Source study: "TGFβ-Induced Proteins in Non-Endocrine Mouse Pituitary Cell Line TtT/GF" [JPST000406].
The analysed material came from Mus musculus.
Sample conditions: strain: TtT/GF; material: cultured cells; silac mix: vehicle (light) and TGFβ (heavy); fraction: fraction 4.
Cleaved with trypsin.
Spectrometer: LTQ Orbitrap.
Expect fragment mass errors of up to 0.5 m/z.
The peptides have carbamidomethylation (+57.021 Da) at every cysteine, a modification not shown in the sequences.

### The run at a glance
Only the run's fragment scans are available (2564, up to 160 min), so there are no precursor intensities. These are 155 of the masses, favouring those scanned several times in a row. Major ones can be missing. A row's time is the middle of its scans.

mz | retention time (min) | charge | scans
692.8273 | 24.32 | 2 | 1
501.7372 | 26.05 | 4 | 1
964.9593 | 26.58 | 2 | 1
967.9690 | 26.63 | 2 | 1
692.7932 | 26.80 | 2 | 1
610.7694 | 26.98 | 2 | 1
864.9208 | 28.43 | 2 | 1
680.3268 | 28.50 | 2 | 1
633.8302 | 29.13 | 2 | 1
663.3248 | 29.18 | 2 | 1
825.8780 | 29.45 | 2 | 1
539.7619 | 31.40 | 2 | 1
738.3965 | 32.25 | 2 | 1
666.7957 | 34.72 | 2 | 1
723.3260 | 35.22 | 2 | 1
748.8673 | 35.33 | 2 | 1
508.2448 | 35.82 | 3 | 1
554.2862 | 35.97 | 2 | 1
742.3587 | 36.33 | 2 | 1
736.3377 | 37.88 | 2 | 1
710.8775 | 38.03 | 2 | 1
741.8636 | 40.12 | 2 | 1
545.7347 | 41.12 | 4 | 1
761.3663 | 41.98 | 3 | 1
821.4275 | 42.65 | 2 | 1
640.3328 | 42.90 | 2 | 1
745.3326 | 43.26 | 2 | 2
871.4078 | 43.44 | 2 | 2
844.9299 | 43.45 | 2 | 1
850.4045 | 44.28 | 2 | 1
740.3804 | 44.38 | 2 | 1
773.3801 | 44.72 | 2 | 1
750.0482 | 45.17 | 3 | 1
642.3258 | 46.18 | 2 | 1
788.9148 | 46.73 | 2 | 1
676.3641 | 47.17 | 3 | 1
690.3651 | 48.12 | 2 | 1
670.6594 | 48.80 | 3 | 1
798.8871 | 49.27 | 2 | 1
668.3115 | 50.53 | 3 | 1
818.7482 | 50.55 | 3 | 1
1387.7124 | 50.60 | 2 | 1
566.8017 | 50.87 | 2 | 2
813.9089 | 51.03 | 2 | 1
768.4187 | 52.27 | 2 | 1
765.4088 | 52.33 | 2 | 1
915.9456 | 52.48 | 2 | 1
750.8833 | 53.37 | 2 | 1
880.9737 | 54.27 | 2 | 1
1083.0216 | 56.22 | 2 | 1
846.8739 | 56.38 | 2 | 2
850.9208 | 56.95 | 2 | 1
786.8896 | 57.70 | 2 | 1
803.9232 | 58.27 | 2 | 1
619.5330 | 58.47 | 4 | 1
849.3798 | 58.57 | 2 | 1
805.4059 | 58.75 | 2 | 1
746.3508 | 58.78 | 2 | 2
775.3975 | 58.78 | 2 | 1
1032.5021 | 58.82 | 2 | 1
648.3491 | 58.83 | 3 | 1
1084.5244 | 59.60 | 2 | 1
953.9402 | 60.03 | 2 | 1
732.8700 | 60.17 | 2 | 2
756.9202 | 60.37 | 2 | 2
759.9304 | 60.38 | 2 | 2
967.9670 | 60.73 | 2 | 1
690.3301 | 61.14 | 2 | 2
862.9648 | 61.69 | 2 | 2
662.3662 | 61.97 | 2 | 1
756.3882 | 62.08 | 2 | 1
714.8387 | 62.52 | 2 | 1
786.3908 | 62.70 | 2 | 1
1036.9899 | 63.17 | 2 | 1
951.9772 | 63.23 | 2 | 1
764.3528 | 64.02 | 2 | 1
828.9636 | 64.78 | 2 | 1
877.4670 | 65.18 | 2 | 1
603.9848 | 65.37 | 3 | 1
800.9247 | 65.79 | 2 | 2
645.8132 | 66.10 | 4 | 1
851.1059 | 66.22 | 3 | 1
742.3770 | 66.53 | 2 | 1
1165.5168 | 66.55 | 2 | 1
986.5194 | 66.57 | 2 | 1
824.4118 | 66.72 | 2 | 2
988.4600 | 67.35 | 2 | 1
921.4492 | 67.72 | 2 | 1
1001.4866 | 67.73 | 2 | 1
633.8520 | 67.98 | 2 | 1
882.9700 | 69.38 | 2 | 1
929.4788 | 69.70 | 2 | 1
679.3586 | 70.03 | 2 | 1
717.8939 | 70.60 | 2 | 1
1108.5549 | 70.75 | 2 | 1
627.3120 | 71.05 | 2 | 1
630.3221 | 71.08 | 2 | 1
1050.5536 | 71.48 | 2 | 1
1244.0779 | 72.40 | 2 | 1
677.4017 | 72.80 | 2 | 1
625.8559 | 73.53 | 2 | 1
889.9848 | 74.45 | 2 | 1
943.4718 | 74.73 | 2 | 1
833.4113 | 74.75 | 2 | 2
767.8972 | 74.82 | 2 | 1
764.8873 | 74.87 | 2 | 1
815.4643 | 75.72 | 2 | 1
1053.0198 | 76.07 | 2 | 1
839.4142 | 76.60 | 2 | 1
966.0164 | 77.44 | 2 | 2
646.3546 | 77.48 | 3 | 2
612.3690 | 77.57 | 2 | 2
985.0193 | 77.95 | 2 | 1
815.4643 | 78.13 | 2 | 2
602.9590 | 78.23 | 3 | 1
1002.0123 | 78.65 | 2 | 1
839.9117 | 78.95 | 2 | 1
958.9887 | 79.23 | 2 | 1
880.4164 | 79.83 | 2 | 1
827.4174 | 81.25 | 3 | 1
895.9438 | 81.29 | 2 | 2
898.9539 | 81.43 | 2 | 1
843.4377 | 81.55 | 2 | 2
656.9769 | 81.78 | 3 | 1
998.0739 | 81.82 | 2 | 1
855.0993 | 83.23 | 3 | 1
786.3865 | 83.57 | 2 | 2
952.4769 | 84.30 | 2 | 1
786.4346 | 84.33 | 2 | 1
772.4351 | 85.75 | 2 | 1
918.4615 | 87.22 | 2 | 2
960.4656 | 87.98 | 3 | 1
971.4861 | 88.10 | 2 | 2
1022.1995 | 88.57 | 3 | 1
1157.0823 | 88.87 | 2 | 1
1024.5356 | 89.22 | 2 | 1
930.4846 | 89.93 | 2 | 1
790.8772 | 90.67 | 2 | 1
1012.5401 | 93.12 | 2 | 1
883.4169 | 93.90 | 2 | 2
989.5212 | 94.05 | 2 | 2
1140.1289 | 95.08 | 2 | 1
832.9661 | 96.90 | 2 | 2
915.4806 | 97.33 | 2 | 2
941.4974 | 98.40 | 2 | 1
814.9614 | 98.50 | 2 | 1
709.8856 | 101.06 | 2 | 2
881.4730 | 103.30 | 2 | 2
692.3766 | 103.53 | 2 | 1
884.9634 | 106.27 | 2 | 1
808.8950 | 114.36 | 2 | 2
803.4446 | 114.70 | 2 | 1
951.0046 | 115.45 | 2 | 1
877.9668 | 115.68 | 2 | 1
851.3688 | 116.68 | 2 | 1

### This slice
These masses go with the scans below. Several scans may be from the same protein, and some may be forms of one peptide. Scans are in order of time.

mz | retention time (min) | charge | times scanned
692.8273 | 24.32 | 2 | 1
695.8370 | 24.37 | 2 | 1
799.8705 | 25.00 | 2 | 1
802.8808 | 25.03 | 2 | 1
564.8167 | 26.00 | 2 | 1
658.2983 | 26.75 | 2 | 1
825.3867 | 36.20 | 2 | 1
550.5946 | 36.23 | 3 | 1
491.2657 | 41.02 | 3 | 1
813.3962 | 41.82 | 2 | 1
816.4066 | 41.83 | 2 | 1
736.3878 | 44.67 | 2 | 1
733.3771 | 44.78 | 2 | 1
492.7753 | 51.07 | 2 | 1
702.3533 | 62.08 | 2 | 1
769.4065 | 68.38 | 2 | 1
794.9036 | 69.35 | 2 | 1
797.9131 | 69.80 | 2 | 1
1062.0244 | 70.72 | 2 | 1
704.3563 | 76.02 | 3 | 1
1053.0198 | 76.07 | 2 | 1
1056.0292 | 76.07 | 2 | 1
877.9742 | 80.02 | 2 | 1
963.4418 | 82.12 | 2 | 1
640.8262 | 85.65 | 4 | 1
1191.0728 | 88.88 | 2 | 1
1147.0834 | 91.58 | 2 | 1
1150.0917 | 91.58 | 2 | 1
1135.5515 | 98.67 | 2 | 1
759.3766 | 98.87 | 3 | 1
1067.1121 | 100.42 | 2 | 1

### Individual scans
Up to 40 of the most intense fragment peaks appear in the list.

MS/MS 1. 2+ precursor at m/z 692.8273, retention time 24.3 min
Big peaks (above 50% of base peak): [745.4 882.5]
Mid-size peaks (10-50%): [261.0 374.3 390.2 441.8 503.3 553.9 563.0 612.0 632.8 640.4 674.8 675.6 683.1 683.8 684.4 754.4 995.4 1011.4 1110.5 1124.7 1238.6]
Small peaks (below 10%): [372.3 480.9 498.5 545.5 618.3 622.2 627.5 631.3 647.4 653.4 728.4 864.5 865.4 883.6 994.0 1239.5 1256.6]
Shortlist:
#1 MEELHNQEVQK (99%)
Ion assignments: 374.3 is y(3); 631.3 is y(5); 745.4 is y(6); 882.5 is y(7); 995.4 is y(8); 498.5 is y(8)(2+); 1124.7 is y(9); 563.0 is y(9)(2+); 627.5 is y(10)(2+); 261.0 is b(2); 390.2 is b(3); 640.4 is b(5); 754.4 is b(6); 1011.4 is b(8); 1110.5 is b(9); 1238.6 is b(10); 728.4 is y(6)-NH3; 553.9 is y(9)-H2O(2+); 618.3 is y(10)-H2O(2+); 372.3 is b(3)-H2O; 622.2 is b(5)-H2O; 865.4 is b(7)-NH3; 441.8 is y(7)(2+) or b(7)(2+); 503.3 is y(4) or b(4); 683.8 is prec-H2O(2+); 883.6 is y(7) isotope; 1239.5 is b(10) isotope

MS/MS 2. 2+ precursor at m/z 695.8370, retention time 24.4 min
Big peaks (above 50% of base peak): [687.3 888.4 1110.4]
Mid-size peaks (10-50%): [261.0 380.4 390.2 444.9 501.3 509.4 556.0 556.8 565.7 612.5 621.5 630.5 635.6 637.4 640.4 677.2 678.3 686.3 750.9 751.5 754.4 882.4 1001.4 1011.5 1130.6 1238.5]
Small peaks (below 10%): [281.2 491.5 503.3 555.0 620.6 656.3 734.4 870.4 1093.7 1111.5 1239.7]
Compared with scan 1, the neutral mass is about 6.02 Da heavier. The peaks in common include scan 1's b(2), b(3), b(5), b(6), b(8), b(9) and b(10). Moved by the same mass: scan 1's y(3) to 380.4, y(5) to 637.4, y(6) to 751.5, y(7) to 888.4, y(8) to 1001.4.
Shortlist:
#1 MEELHNQEVQK(+6) (99%)
Ion assignments: 281.2 is y(2); 380.4 is y(3); 509.4 is y(4); 637.4 is y(5); 751.5 is y(6); 888.4 is y(7); 444.9 is y(7)(2+); 1001.4 is y(8); 501.3 is y(8)(2+); 1130.6 is y(9); 565.7 is y(9)(2+); 630.5 is y(10)(2+); 261.0 is b(2); 390.2 is b(3); 503.3 is b(4); 640.4 is b(5); 754.4 is b(6); 882.4 is b(7); 1011.5 is b(8); 1110.4 is b(9); 556.0 is b(9)(2+); 1238.5 is b(10); 491.5 is y(4)-H2O; 734.4 is y(6)-NH3; 870.4 is y(7)-H2O; 556.8 is y(9)-H2O(2+); 621.5 is y(10)-H2O(2+); 1093.7 is b(9)-NH3; 687.3 is prec-H2O(2+); 1111.5 is b(9) isotope

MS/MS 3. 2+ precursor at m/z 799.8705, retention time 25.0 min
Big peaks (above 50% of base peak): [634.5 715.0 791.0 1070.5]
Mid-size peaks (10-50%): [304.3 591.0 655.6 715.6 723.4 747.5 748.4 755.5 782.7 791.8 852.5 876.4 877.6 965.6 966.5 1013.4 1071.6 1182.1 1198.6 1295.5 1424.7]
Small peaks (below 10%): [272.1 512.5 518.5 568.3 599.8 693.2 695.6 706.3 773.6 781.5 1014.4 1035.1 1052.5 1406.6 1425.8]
Shortlist:
#1 AVTEQGHELSNEER (99%)
Ion assignments: 304.3 is y(2); 634.5 is y(5); 747.5 is y(6); 876.4 is y(7); 1013.4 is y(8); 1070.5 is y(9); 1198.6 is y(10); 599.8 is y(10)(2+); 715.0 is y(12)(2+); 272.1 is b(3); 723.4 is b(7); 852.5 is b(8); 965.6 is b(9); 1424.7 is b(13); 591.0 is y(10)-H2O(2+); 655.6 is y(11)-H2O(2+); 755.5 is y(13)-H2O(2+); 568.3 is b(6)-H2O; 1406.6 is b(13)-H2O; 791.0 is prec-H2O(2+); 791.8 is prec-NH3(2+); 748.4 is y(6) isotope; 877.6 is y(7) isotope; 966.5 is b(9) isotope; 1014.4 is y(8) isotope; 1071.6 is y(9) isotope; 1425.8 is b(13) isotope

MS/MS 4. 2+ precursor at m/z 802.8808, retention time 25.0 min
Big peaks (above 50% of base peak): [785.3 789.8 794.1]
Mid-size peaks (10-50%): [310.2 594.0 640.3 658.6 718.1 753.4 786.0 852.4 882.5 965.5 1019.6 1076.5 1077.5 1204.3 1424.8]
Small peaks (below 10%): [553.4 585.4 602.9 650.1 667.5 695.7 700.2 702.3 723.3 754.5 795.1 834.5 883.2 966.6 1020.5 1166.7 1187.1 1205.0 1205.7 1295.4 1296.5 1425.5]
Compared with scan 3, the neutral mass is about 6.02 Da heavier. Shared peaks include scan 3's b(7), b(8), b(9) and b(13). Shifted by that mass: that scan's y(2) to 310.2, y(5) to 640.3, y(6) to 753.4, y(7) to 882.5, y(8) to 1019.6.
Shortlist:
#1 AVTEQGHELSNEER(+6) (99%)
Ion assignments: 310.2 is y(2); 553.4 is y(4); 640.3 is y(5); 753.4 is y(6); 882.5 is y(7); 1019.6 is y(8); 1076.5 is y(9); 602.9 is y(10)(2+); 667.5 is y(11)(2+); 718.1 is y(12)(2+); 723.3 is b(7); 852.4 is b(8); 965.5 is b(9); 1166.7 is b(11); 1424.8 is b(13); 594.0 is y(10)-H2O(2+); 658.6 is y(11)-H2O(2+); 834.5 is b(8)-H2O; 794.1 is prec-H2O(2+); 754.5 is y(6) isotope; 966.6 is b(9) isotope; 1020.5 is y(8) isotope; 1077.5 is y(9) isotope

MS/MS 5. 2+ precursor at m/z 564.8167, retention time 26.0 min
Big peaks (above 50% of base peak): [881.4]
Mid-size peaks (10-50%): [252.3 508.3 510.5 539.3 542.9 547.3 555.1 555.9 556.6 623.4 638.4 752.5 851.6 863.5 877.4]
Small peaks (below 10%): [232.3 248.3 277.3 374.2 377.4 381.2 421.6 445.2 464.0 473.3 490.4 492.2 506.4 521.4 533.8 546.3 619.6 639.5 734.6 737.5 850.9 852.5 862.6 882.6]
Shortlist:
#1 LK(+6)EELEEAR(+6) (99%)
Ion assignments: 252.3 is y(2); 381.2 is y(3); 510.5 is y(4); 623.4 is y(5); 752.5 is y(6); 881.4 is y(7); 508.3 is y(8)(2+); 248.3 is b(2); 377.4 is b(3); 506.4 is b(4); 619.6 is b(5); 877.4 is b(7); 492.2 is y(4)-H2O; 734.6 is y(6)-H2O; 863.5 is y(7)-H2O; 555.9 is prec-H2O(2+); 882.6 is y(7) isotope

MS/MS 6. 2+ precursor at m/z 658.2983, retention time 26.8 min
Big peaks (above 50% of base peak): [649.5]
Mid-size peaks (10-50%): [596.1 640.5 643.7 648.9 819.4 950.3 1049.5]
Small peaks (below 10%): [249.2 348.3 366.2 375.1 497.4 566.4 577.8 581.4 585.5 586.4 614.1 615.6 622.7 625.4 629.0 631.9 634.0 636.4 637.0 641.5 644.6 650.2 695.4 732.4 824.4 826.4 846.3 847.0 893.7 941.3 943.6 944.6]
Shortlist:
#1 EHVMSEIDNNK (99%)
Ion assignments: 375.1 is y(3); 732.4 is y(6); 819.4 is y(7); 950.3 is y(8); 1049.5 is y(9); 366.2 is b(3); 497.4 is b(4); 826.4 is b(7); 941.3 is b(8); 249.2 is b(2)-H2O; 695.4 is b(6)-H2O; 649.5 is prec-H2O(2+)

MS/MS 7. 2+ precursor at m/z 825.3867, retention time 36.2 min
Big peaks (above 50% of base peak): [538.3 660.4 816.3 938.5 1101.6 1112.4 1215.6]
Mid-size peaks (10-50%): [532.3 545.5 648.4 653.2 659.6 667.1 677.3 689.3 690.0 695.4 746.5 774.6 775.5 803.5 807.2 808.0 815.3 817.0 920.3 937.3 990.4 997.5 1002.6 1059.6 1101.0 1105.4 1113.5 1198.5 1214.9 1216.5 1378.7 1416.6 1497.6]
Shortlist:
#1 TGLYNYYDDEK(+6)EK(+6) (99%)
Ion assignments: 545.5 is y(4); 660.4 is y(5); 775.5 is y(6); 938.5 is y(7); 1101.6 is y(8); 1215.6 is y(9); 1378.7 is y(10); 690.0 is y(10)(2+); 746.5 is y(11)(2+); 990.4 is b(8); 1105.4 is b(9); 1497.6 is b(12); 1198.5 is y(9)-NH3; 532.3 is b(5)-NH3; 695.4 is b(6)-NH3; 816.3 is prec-H2O(2+)

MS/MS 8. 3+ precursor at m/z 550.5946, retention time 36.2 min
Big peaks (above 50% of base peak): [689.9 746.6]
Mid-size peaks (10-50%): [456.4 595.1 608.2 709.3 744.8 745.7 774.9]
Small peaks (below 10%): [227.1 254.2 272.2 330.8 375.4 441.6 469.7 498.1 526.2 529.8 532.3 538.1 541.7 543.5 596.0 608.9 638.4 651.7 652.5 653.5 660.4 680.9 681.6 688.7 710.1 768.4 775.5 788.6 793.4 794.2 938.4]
The same neutral mass as scan 7, at another charge and at about the same time. Shared peaks include scan 7's y(5), y(6), y(7), y(10)(2+) and y(11)(2+).
Shortlist:
#1 TGLYNYYDDEK(+6)EK(+6) (99%)
Ion assignments: 660.4 is y(5); 775.5 is y(6); 938.4 is y(7); 469.7 is y(7)(2+); 608.2 is y(9)(2+); 689.9 is y(10)(2+); 746.6 is y(11)(2+); 774.9 is y(12)(2+); 272.2 is b(3); 254.2 is b(3)-H2O

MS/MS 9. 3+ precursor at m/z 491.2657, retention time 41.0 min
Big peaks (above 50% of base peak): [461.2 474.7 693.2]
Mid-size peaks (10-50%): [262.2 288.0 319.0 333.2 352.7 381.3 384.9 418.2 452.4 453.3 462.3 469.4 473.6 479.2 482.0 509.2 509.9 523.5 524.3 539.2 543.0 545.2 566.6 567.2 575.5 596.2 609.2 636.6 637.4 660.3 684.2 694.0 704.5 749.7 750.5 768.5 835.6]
Shortlist:
#1 VR(+6)PSEEMIELEK(+6) (99%)
Ion assignments: 524.3 is y(4); 637.4 is y(5); 768.5 is y(6); 384.9 is y(6)(2+); 262.2 is b(2); 575.5 is b(5); 704.5 is b(6); 352.7 is b(6)(2+); 835.6 is b(7); 418.2 is b(7)(2+); 474.7 is b(8)(2+); 539.2 is b(9)(2+); 596.2 is b(10)(2+); 660.3 is b(11)(2+)

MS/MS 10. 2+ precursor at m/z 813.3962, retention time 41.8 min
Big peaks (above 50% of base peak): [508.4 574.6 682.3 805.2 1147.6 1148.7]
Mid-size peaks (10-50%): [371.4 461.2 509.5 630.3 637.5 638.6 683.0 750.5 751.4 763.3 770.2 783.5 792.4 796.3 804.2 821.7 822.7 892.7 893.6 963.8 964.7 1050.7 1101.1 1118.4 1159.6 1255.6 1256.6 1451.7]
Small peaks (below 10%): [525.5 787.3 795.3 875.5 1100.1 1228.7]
Shortlist:
#1 FDSEPSAAALEHPVR (99%)
Ion assignments: 371.4 is y(3); 508.4 is y(4); 637.5 is y(5); 750.5 is y(6); 821.7 is y(7); 892.7 is y(8); 963.8 is y(9); 1050.7 is y(10); 1147.6 is y(11); 574.6 is y(11)(2+); 682.3 is y(13)(2+); 1118.4 is b(11); 1255.6 is b(12); 1451.7 is b(14); 875.5 is y(8)-NH3; 461.2 is b(4)-H2O; 787.3 is b(8)-H2O; 804.2 is prec-H2O(2+); 509.5 is y(4) isotope; 638.6 is y(5) isotope; 751.4 is y(6) isotope; 893.6 is y(8) isotope; 1148.7 is y(11) isotope; 1256.6 is b(12) isotope

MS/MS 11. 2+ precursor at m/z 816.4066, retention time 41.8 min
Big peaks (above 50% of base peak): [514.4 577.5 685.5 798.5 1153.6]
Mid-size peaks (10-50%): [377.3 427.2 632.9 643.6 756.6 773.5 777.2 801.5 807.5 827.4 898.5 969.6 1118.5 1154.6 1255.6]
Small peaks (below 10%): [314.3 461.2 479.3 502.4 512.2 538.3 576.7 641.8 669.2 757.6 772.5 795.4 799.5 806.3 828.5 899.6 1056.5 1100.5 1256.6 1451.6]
Against scan 10, the neutral mass is about 6.02 Da heavier. Shared peaks include that scan's b(11), b(12) and b(14). Shifted by that mass: that scan's y(3) to 377.3, y(4) to 514.4, y(5) to 643.6, y(6) to 756.6, y(7) to 827.4.
Shortlist:
#1 FDSEPSAAALEHPVR(+6) (99%)
Ion assignments: 377.3 is y(3); 514.4 is y(4); 643.6 is y(5); 756.6 is y(6); 827.4 is y(7); 898.5 is y(8); 969.6 is y(9); 1056.5 is y(10); 1153.6 is y(11); 577.5 is y(11)(2+); 641.8 is y(12)(2+); 685.5 is y(13)(2+); 479.3 is b(4); 1118.5 is b(11); 1255.6 is b(12); 1451.6 is b(14); 632.9 is y(12)-H2O(2+); 461.2 is b(4)-H2O; 1100.5 is b(11)-H2O; 807.5 is prec-H2O(2+); 757.6 is y(6) isotope; 828.5 is y(7) isotope; 899.6 is y(8) isotope; 1154.6 is y(11) isotope; 1256.6 is b(12) isotope

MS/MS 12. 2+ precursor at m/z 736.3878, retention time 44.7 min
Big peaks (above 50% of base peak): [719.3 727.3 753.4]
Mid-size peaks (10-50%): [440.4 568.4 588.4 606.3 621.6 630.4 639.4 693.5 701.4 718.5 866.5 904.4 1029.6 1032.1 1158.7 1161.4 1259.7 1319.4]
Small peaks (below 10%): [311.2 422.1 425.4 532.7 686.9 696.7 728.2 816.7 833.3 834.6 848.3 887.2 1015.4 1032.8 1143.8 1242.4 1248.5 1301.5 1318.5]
Shortlist:
#1 VITEYLNAQESAK(+6) (99%)
Ion assignments: 311.2 is y(3); 440.4 is y(4); 568.4 is y(5); 639.4 is y(6); 753.4 is y(7); 866.5 is y(8); 1029.6 is y(9); 1158.7 is y(10); 1259.7 is y(11); 630.4 is y(11)(2+); 686.9 is y(12)(2+); 606.3 is b(5); 719.3 is b(6); 833.3 is b(7); 904.4 is b(8); 1032.8 is b(9); 1161.4 is b(10); 1248.5 is b(11); 422.1 is y(4)-H2O; 848.3 is y(8)-H2O; 425.4 is b(4)-H2O; 588.4 is b(5)-H2O; 701.4 is b(6)-H2O; 1015.4 is b(9)-NH3; 1143.8 is b(10)-H2O; 1301.5 is b(12)-H2O; 727.3 is prec-H2O(2+)

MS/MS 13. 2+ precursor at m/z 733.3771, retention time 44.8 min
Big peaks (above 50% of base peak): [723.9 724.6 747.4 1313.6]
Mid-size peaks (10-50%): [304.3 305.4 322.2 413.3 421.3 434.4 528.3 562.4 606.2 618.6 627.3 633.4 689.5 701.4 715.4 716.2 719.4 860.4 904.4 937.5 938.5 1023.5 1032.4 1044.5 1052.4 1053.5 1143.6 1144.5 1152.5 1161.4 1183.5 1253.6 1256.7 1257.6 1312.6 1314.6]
Relative to scan 12, the neutral mass is about 6.02 Da lighter. Shared peaks include that scan's b(5), b(6) and b(8). Moved by the same mass: scan 12's y(5) to 562.4, y(6) to 633.4, y(7) to 747.4, y(8) to 860.4, y(9) to 1023.5.
Shortlist:
#1 VITEYLNAQESAK (99%)
Ion assignments: 562.4 is y(5); 633.4 is y(6); 747.4 is y(7); 860.4 is y(8); 1023.5 is y(9); 1152.5 is y(10); 1253.6 is y(11); 627.3 is y(11)(2+); 606.2 is b(5); 719.4 is b(6); 904.4 is b(8); 701.4 is b(6)-H2O; 1143.6 is b(10)-H2O; 724.6 is prec-H2O(2+)

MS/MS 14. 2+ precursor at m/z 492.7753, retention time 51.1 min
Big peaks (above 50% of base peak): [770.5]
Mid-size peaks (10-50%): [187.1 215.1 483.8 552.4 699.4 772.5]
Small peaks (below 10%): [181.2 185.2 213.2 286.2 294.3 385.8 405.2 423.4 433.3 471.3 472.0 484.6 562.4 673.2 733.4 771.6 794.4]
Shortlist:
#1 TLAFEELR(+6) (99%)
Ion assignments: 181.2 is y(1); 294.3 is y(2); 423.4 is y(3); 552.4 is y(4); 699.4 is y(5); 770.5 is y(6); 215.1 is b(2); 286.2 is b(3); 433.3 is b(4); 562.4 is b(5); 187.1 is a(2); 483.8 is prec-H2O(2+); 771.6 is y(6) isotope

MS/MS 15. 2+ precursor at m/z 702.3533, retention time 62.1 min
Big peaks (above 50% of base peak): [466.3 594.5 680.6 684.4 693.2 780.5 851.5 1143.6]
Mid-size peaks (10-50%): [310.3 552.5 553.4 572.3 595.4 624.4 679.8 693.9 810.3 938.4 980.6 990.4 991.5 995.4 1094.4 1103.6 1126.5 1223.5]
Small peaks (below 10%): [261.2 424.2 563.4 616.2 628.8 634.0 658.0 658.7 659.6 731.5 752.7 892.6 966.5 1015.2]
Shortlist:
#1 FIYEAWQGVER(+6) (99%)
Ion assignments: 310.3 is y(2); 466.3 is y(4); 594.5 is y(5); 780.5 is y(6); 851.5 is y(7); 980.6 is y(8); 1143.6 is y(9); 572.3 is y(9)(2+); 628.8 is y(10)(2+); 261.2 is b(2); 424.2 is b(3); 624.4 is b(5); 810.3 is b(6); 938.4 is b(7); 995.4 is b(8); 1094.4 is b(9); 1223.5 is b(10); 1126.5 is y(9)-NH3; 563.4 is y(9)-H2O(2+); 693.2 is prec-H2O(2+); 595.4 is y(5) isotope

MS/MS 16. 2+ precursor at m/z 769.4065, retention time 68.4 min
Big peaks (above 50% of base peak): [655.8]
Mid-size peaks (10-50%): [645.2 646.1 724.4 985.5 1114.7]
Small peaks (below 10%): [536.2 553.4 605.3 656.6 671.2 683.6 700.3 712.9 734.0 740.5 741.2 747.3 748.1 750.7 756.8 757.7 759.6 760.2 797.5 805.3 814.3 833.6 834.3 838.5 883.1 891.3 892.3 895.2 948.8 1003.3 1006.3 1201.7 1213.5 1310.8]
Shortlist:
#1 INPVEFNPEFVAR(+6) (99%)
Ion assignments: 724.4 is y(6); 838.5 is y(7); 985.5 is y(8); 1114.7 is y(9); 1310.8 is y(11); 655.8 is y(11)(2+); 712.9 is y(12)(2+); 553.4 is b(5); 700.3 is b(6); 814.3 is b(7); 536.2 is b(5)-NH3; 760.2 is prec-H2O(2+)

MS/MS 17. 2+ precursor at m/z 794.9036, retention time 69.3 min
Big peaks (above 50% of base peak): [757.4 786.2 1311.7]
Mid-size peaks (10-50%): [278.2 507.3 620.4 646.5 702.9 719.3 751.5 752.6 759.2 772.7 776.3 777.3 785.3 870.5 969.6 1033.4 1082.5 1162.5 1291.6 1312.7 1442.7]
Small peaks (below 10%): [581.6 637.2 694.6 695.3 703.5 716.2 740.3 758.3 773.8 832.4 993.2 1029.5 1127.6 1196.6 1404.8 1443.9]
Shortlist:
#1 AIIEEYLHLNDMK (99%)
Ion assignments: 278.2 is y(2); 507.3 is y(4); 620.4 is y(5); 757.4 is y(6); 870.5 is y(7); 1033.4 is y(8); 1162.5 is y(9); 581.6 is y(9)(2+); 1291.6 is y(10); 646.5 is y(10)(2+); 1404.8 is y(11); 702.9 is y(11)(2+); 759.2 is y(12)(2+); 719.3 is b(6); 832.4 is b(7); 969.6 is b(8); 1082.5 is b(9); 1196.6 is b(10); 1311.7 is b(11); 1442.7 is b(12); 740.3 is y(6)-NH3; 786.2 is prec-H2O(2+); 758.3 is y(6) isotope; 1312.7 is b(11) isotope; 1443.9 is b(12) isotope

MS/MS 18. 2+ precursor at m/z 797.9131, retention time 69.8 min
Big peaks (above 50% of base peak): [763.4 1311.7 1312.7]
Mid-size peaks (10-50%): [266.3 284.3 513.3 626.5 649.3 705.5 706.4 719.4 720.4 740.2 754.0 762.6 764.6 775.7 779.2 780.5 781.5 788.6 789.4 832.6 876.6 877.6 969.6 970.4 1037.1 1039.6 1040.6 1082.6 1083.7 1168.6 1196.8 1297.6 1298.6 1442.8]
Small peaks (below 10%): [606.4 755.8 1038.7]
Against scan 17, the neutral mass is about 6.02 Da heavier. The peaks in common include scan 17's b(6), b(7), b(8), b(9), b(10), b(11) and b(12). Moved by the same mass: scan 17's y(2) to 284.3, y(4) to 513.3, y(5) to 626.5, y(6) to 763.4, y(7) to 876.6.
Shortlist:
#1 AIIEEYLHLNDMK(+6) (99%)
Ion assignments: 284.3 is y(2); 513.3 is y(4); 626.5 is y(5); 763.4 is y(6); 876.6 is y(7); 1039.6 is y(8); 1168.6 is y(9); 1297.6 is y(10); 649.3 is y(10)(2+); 762.6 is y(12)(2+); 719.4 is b(6); 832.6 is b(7); 969.6 is b(8); 1082.6 is b(9); 1196.8 is b(10); 1311.7 is b(11); 1442.8 is b(12); 266.3 is y(2)-H2O; 788.6 is prec-H2O(2+); 877.6 is y(7) isotope; 970.4 is b(8) isotope; 1040.6 is y(8) isotope; 1083.7 is b(9) isotope; 1298.6 is y(10) isotope; 1312.7 is b(11) isotope

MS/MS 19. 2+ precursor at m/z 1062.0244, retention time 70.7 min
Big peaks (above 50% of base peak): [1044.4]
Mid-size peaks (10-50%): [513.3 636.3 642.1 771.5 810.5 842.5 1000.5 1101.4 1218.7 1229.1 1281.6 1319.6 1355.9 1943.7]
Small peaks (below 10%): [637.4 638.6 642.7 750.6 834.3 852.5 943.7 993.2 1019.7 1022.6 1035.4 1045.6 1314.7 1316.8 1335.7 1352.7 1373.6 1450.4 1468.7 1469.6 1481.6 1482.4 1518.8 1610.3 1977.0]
Shortlist:
#1 NIIVFYGSQTGTAEEFANR(+6) (99%)
Ion assignments: 513.3 is y(4); 642.1 is y(5); 771.5 is y(6); 943.7 is y(8); 1000.5 is y(9); 1101.4 is y(10); 1316.8 is y(12); 1373.6 is y(13); 750.6 is b(6); 1022.6 is b(9); 1281.6 is b(12); 1352.7 is b(13); 1481.6 is b(14); 1518.8 is y(14)-H2O; 1335.7 is b(13)-NH3; 842.5 is y(7) or y(15)(2+); 1482.4 is b(14) isotope

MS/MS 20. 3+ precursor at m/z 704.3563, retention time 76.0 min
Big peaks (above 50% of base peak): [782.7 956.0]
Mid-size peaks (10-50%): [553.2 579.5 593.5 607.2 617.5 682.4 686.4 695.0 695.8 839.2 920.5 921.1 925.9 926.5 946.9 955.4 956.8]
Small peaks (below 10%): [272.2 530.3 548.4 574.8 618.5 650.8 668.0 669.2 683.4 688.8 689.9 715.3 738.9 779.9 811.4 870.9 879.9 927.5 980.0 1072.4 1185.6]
Shortlist:
#1 SLAYLSAATHGLDEEAESLK(+6) (99%)
Ion assignments: 553.2 is y(5); 682.4 is y(6); 811.4 is y(7); 926.5 is y(8); 617.5 is y(11)(2+); 668.0 is y(12)(2+); 738.9 is y(14)(2+); 782.7 is y(15)(2+); 839.2 is y(16)(2+); 920.5 is y(17)(2+); 956.0 is y(18)(2+); 272.2 is b(3); 548.4 is b(5); 1072.4 is b(11); 1185.6 is b(12); 593.5 is b(12)(2+); 650.8 is b(13)(2+); 715.3 is b(14)(2+); 779.9 is b(15)(2+); 879.9 is b(17)(2+); 980.0 is b(19)(2+); 946.9 is y(18)-H2O(2+); 530.3 is b(5)-H2O; 870.9 is b(17)-H2O(2+); 683.4 is y(6) isotope; 927.5 is y(8) isotope

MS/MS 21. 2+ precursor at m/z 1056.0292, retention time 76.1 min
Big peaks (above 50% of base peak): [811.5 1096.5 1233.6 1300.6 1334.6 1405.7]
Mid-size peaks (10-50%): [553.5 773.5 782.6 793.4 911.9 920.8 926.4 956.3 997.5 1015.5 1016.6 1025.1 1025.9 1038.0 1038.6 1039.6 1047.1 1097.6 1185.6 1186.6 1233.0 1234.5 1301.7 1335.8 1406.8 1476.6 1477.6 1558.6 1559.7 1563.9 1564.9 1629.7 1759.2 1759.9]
The same neutral mass as scan 20, in a different charge state and at about the same time. Shared peaks include scan 20's b(12), y(5), y(7), y(8), y(15)(2+), y(17)(2+) and y(18)(2+).
Shortlist:
#1 SLAYLSAATHGLDEEAESLK(+6) (99%)
Ion assignments: 553.5 is y(5); 811.5 is y(7); 926.4 is y(8); 1096.5 is y(10); 1233.6 is y(11); 1334.6 is y(12); 1405.7 is y(13); 1476.6 is y(14); 1563.9 is y(15); 782.6 is y(15)(2+); 920.8 is y(17)(2+); 956.3 is y(18)(2+); 1015.5 is b(10); 1185.6 is b(12); 1300.6 is b(13); 1558.6 is b(15); 1629.7 is b(16); 793.4 is y(7)-H2O; 773.5 is y(15)-H2O(2+); 997.5 is b(10)-H2O; 1047.1 is prec-H2O(2+); 1016.6 is b(10) isotope; 1097.6 is y(10) isotope; 1186.6 is b(12) isotope; 1234.5 is y(11) isotope; 1301.7 is b(13) isotope; 1335.8 is y(12) isotope; 1406.8 is y(13) isotope; 1477.6 is y(14) isotope; 1559.7 is b(15) isotope; 1564.9 is y(15) isotope

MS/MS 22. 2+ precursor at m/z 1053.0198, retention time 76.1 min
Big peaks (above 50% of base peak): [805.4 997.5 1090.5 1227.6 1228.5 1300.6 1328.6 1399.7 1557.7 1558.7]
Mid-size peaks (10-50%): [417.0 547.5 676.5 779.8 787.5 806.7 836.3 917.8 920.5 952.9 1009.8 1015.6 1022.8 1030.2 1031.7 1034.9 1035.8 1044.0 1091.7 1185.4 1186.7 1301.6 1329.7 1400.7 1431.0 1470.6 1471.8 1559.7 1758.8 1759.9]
Relative to scan 21, the neutral mass is about 6.02 Da lighter. Recurring here: scan 21's b(10), b(13) and b(15). Moved by the same mass: that scan's y(7) to 805.4, y(8) to 920.5, y(10) to 1090.5, y(11) to 1227.6, y(12) to 1328.6.
Shortlist:
#1 SLAYLSAATHGLDEEAESLK (99%)
Ion assignments: 676.5 is y(6); 805.4 is y(7); 920.5 is y(8); 1090.5 is y(10); 1227.6 is y(11); 1328.6 is y(12); 1399.7 is y(13); 1470.6 is y(14); 1557.7 is y(15); 836.3 is y(16)(2+); 917.8 is y(17)(2+); 952.9 is y(18)(2+); 1009.8 is y(19)(2+); 1015.6 is b(10); 1300.6 is b(13); 1558.7 is b(15); 1758.8 is b(17); 997.5 is b(10)-H2O; 779.8 is b(15)(2+) or y(15)(2+); 1044.0 is prec-H2O(2+); 1091.7 is y(10) isotope; 1228.5 is y(11) isotope; 1301.6 is b(13) isotope; 1329.7 is y(12) isotope; 1400.7 is y(13) isotope; 1471.8 is y(14) isotope; 1559.7 is b(15) isotope; 1759.9 is b(17) isotope

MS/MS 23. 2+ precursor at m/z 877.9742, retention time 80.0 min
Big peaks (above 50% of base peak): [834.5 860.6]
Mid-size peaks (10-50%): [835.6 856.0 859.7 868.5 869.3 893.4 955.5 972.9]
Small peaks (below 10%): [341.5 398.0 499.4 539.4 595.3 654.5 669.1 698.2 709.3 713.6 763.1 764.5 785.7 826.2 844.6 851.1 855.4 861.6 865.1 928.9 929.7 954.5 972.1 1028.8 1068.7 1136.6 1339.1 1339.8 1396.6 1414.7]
Shortlist:
#1 SLSSQLALELDTVGTSK(+6) (45%)
#2 another sequence or form (55%)
Ion assignments: 398.0 is y(4); 955.5 is y(9); 1068.7 is y(10); 834.5 is y(16)(2+); 929.7 is b(9); 1414.7 is b(14); 1339.8 is b(13)-H2O; 1396.6 is b(14)-H2O

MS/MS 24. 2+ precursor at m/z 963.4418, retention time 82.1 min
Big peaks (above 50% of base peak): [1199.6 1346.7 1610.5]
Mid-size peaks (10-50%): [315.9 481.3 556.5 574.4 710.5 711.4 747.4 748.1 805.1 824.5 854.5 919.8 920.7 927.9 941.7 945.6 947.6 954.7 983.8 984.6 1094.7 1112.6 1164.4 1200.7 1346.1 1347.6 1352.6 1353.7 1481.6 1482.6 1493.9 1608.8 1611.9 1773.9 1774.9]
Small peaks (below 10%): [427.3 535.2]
Shortlist:
#1 AFVDFFSQCLHEEYK(+6) (99%)
Ion assignments: 574.4 is y(4); 711.4 is y(5); 824.5 is y(6); 984.6 is y(7); 1112.6 is y(8); 1199.6 is y(9); 1346.7 is y(10); 1493.9 is y(11); 747.4 is y(11)(2+); 1608.8 is y(12); 805.1 is y(12)(2+); 854.5 is y(13)(2+); 927.9 is y(14)(2+); 1352.6 is b(11); 1481.6 is b(12); 1773.9 is b(14); 427.3 is y(3)-H2O; 954.7 is prec-H2O(2+); 1200.7 is y(9) isotope; 1347.6 is y(10) isotope; 1482.6 is b(12) isotope; 1774.9 is b(14) isotope

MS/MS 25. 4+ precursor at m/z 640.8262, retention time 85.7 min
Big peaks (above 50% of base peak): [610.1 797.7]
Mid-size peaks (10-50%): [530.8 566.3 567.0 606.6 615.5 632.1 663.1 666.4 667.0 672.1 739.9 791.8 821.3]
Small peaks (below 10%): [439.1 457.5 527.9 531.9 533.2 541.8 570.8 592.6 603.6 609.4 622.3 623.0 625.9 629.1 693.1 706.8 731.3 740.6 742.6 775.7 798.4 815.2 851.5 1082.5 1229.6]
Shortlist:
#1 VASILHDDCAFLSAFGDLSK(+6)PER(+6) (99%)
Ion assignments: 457.5 is y(8)(2+); 530.8 is y(9)(2+); 566.3 is y(10)(2+); 610.1 is y(11)(2+); 666.4 is y(12)(2+); 739.9 is y(13)(2+); 775.7 is y(14)(2+); 570.8 is y(15)(3+); 693.1 is y(18)(3+); 797.7 is y(21)(3+); 821.3 is y(22)(3+); 851.5 is b(8); 1082.5 is b(10); 541.8 is b(10)(2+); 1229.6 is b(11); 615.5 is b(11)(2+); 672.1 is b(12)(2+); 606.6 is b(11)-H2O(2+); 663.1 is b(12)-H2O(2+)

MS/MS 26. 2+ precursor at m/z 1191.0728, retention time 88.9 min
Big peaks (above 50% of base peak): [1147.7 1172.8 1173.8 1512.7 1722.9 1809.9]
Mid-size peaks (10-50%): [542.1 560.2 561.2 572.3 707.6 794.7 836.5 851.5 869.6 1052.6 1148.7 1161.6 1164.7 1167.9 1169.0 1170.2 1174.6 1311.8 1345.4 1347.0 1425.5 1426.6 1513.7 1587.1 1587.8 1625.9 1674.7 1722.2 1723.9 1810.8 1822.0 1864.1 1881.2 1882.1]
Shortlist:
#1 AGMAAVASPISNCDLESFAQTLK (99%)
Ion assignments: 560.2 is y(5); 707.6 is y(6); 794.7 is y(7); 1311.8 is y(11); 1425.5 is y(12); 1512.7 is y(13); 1625.9 is y(14); 1722.9 is y(15); 1809.9 is y(16); 572.3 is b(7); 869.6 is b(10); 1587.8 is b(16); 1674.7 is b(17); 1822.0 is b(18); 851.5 is b(10)-H2O; 1052.6 is b(12)-H2O; 1513.7 is y(13) isotope; 1723.9 is y(15) isotope; 1810.8 is y(16) isotope

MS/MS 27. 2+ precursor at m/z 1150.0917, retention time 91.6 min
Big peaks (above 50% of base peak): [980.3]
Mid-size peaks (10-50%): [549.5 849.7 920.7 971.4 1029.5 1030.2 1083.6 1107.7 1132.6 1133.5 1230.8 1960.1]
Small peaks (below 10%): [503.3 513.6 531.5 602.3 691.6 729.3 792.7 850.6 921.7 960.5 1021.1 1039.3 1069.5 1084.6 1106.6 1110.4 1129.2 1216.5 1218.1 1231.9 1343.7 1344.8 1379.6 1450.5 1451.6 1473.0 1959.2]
Shortlist:
#1 IQVPNCDEIFYAGTGNLLLR(+6) (99%)
Ion assignments: 691.6 is y(6); 792.7 is y(7); 849.7 is y(8); 920.7 is y(9); 1083.6 is y(10); 1230.8 is y(11); 1343.7 is y(12); 1473.0 is y(13); 1959.2 is y(17); 980.3 is y(17)(2+); 1029.5 is y(18)(2+); 1069.5 is b(9); 1216.5 is b(10); 1379.6 is b(11); 1450.5 is b(12); 971.4 is y(17)-H2O(2+); 850.6 is y(8) isotope; 921.7 is y(9) isotope; 1084.6 is y(10) isotope; 1231.9 is y(11) isotope; 1344.8 is y(12) isotope; 1451.6 is b(12) isotope

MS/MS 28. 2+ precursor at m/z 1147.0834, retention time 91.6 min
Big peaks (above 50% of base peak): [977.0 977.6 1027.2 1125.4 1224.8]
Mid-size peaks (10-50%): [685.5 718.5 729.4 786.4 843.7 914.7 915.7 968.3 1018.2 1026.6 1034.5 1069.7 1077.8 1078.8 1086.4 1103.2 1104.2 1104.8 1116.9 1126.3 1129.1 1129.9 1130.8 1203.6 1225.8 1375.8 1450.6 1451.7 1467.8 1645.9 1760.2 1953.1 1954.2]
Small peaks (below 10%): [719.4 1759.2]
Compared with scan 27, this peptide measures about 6.02 Da lighter. The peaks in common include scan 27's b(9). Moved by the same mass: scan 27's y(6) to 685.5, y(8) to 843.7, y(9) to 914.7, y(10) to 1077.8, y(11) to 1224.8.
Shortlist:
#1 IQVPNCDEIFYAGTGNLLLR (90%)
Ion assignments: 685.5 is y(6); 843.7 is y(8); 914.7 is y(9); 1077.8 is y(10); 1224.8 is y(11); 1953.1 is y(17); 977.0 is y(17)(2+); 1026.6 is y(18)(2+); 1069.7 is b(9); 968.3 is y(17)-H2O(2+); 915.7 is y(9) isotope; 1078.8 is y(10) isotope; 1225.8 is y(11) isotope; 1954.2 is y(17) isotope

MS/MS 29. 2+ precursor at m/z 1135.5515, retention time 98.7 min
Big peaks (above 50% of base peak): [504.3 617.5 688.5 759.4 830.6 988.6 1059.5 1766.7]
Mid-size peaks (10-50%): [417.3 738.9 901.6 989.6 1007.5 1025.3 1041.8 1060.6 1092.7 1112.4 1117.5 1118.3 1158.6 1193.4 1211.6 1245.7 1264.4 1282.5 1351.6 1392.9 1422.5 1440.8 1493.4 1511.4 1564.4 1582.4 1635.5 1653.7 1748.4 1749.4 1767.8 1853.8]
Shortlist:
#1 NFESLSEAFSVASAAAALSQNR (99%)
Ion assignments: 417.3 is y(3); 504.3 is y(4); 617.5 is y(5); 688.5 is y(6); 759.4 is y(7); 830.6 is y(8); 901.6 is y(9); 988.6 is y(10); 1059.5 is y(11); 1158.6 is y(12); 1245.7 is y(13); 1392.9 is y(14); 1025.3 is b(9); 1112.4 is b(10); 1211.6 is b(11); 1282.5 is b(12); 1440.8 is b(14); 1653.7 is b(17); 1766.7 is b(18); 1853.8 is b(19); 1007.5 is b(9)-H2O; 1264.4 is b(12)-H2O; 1351.6 is b(13)-H2O; 1422.5 is b(14)-H2O; 989.6 is y(10) isotope; 1060.6 is y(11) isotope; 1767.8 is b(18) isotope

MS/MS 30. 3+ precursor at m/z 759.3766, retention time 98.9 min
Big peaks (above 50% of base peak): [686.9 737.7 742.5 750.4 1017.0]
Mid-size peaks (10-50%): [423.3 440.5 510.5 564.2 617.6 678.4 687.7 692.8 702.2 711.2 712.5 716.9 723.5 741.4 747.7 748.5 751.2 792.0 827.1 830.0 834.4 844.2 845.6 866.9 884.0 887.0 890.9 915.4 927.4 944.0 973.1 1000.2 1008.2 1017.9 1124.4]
Shortlist:
#1 NFESLSEAFSVASAAAALSQNR(+6) (55%)
#2 another sequence or form (45%)
Ion assignments: 423.3 is y(3); 510.5 is y(4); 944.0 is y(19)(2+); 1008.2 is y(20)(2+); 678.4 is b(6); 792.0 is b(16)(2+); 884.0 is b(18)(2+); 927.4 is b(19)(2+)

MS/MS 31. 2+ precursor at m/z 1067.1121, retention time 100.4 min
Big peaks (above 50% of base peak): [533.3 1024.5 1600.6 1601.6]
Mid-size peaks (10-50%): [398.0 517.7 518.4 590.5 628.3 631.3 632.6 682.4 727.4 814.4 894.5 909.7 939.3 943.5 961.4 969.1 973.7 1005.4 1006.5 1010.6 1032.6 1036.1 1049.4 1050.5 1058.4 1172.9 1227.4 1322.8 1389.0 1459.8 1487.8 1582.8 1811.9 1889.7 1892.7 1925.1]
Shortlist:
#1 LGAGYGLLSEAELQVVPIIGK(+6) (85%)
#2 another sequence or form (15%)
Ion assignments: 533.3 is y(5); 632.6 is y(6); 1172.9 is y(11); 1389.0 is y(13); 1010.6 is y(20)(2+); 961.4 is b(10); 1032.6 is b(11); 1600.6 is b(16); 727.4 is b(8)-H2O; 814.4 is b(9)-H2O; 943.5 is b(10)-H2O; 1582.8 is b(16)-H2O; 1058.4 is prec-H2O(2+)

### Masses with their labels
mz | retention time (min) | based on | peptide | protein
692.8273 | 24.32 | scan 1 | MEELHNQEVQK | Nono
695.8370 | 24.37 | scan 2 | MEELHNQEVQK(+6) | Nono
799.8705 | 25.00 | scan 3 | AVTEQGHELSNEER | Ywhab
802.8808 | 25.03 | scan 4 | AVTEQGHELSNEER(+6) | Ywhab
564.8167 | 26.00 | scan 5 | LK(+6)EELEEAR(+6) | Eif4g1
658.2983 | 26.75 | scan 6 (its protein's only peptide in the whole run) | EHVMSEIDNNK | Nucb2 (rests on one peptide)
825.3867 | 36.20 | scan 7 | TGLYNYYDDEK(+6)EK(+6) | Serpinh1
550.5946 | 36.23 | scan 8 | TGLYNYYDDEK(+6)EK(+6) | Serpinh1
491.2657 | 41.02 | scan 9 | VR(+6)PSEEMIELEK(+6) | Pakap
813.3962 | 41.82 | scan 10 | FDSEPSAAALEHPVR | Son
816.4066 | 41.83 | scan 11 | FDSEPSAAALEHPVR(+6) | Son
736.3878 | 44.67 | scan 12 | VITEYLNAQESAK(+6) | Snd1
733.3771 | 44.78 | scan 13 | VITEYLNAQESAK | Snd1
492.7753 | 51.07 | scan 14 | TLAFEELR(+6) | Eif4g1
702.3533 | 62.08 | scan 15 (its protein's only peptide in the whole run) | FIYEAWQGVER(+6) | Mcrip1 (rests on one peptide)
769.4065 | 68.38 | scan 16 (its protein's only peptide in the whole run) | INPVEFNPEFVAR(+6) | Trmt112 (rests on one peptide)
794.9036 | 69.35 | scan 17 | AIIEEYLHLNDMK | Eif4g1
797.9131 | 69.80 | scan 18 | AIIEEYLHLNDMK(+6) | Eif4g1
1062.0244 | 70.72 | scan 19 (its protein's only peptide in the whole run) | NIIVFYGSQTGTAEEFANR(+6) | Por (rests on one peptide)
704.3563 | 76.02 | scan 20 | SLAYLSAATHGLDEEAESLK(+6) | Copa
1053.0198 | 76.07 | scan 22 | SLAYLSAATHGLDEEAESLK | Copa
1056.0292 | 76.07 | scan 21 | SLAYLSAATHGLDEEAESLK(+6) | Copa
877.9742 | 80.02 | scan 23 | SLSSQLALELDTVGTSK(+6) (only a guess) | Son, if the peptide is right
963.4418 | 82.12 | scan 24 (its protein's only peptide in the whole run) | AFVDFFSQCLHEEYK(+6) | Hsd17b12 (rests on one peptide)
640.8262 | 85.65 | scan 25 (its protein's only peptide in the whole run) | VASILHDDCAFLSAFGDLSK(+6)PER(+6) | Erp44 (rests on one peptide)
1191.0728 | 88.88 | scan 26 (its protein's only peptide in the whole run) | AGMAAVASPISNCDLESFAQTLK | Slc27a4 (rests on one peptide)
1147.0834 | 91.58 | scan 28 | IQVPNCDEIFYAGTGNLLLR | Copa
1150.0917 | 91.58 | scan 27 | IQVPNCDEIFYAGTGNLLLR(+6) | Copa
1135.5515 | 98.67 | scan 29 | NFESLSEAFSVASAAAALSQNR | Rpn2
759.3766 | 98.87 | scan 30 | NFESLSEAFSVASAAAALSQNR(+6) (uncertain) | Rpn2, if the peptide is right
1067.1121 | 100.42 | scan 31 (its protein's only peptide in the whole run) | LGAGYGLLSEAELQVVPIIGK(+6) | Trip10 (rests on one peptide)

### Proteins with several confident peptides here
- Scans 5, 14, 17 and 18: 3 peptides of Eukaryotic translation initiation factor 4 gamma 1 (Eif4g1, Q6NZJ6). These scans cover residues 884-892, 1248-1260 and 1437-1444 of its 1600 residues.
- Scans 20, 21, 22, 27 and 28: 2 peptides of Coatomer subunit alpha (Copa, Q8CIE6). These scans cover residues 448-467 and 756-775 of its 1224 residues.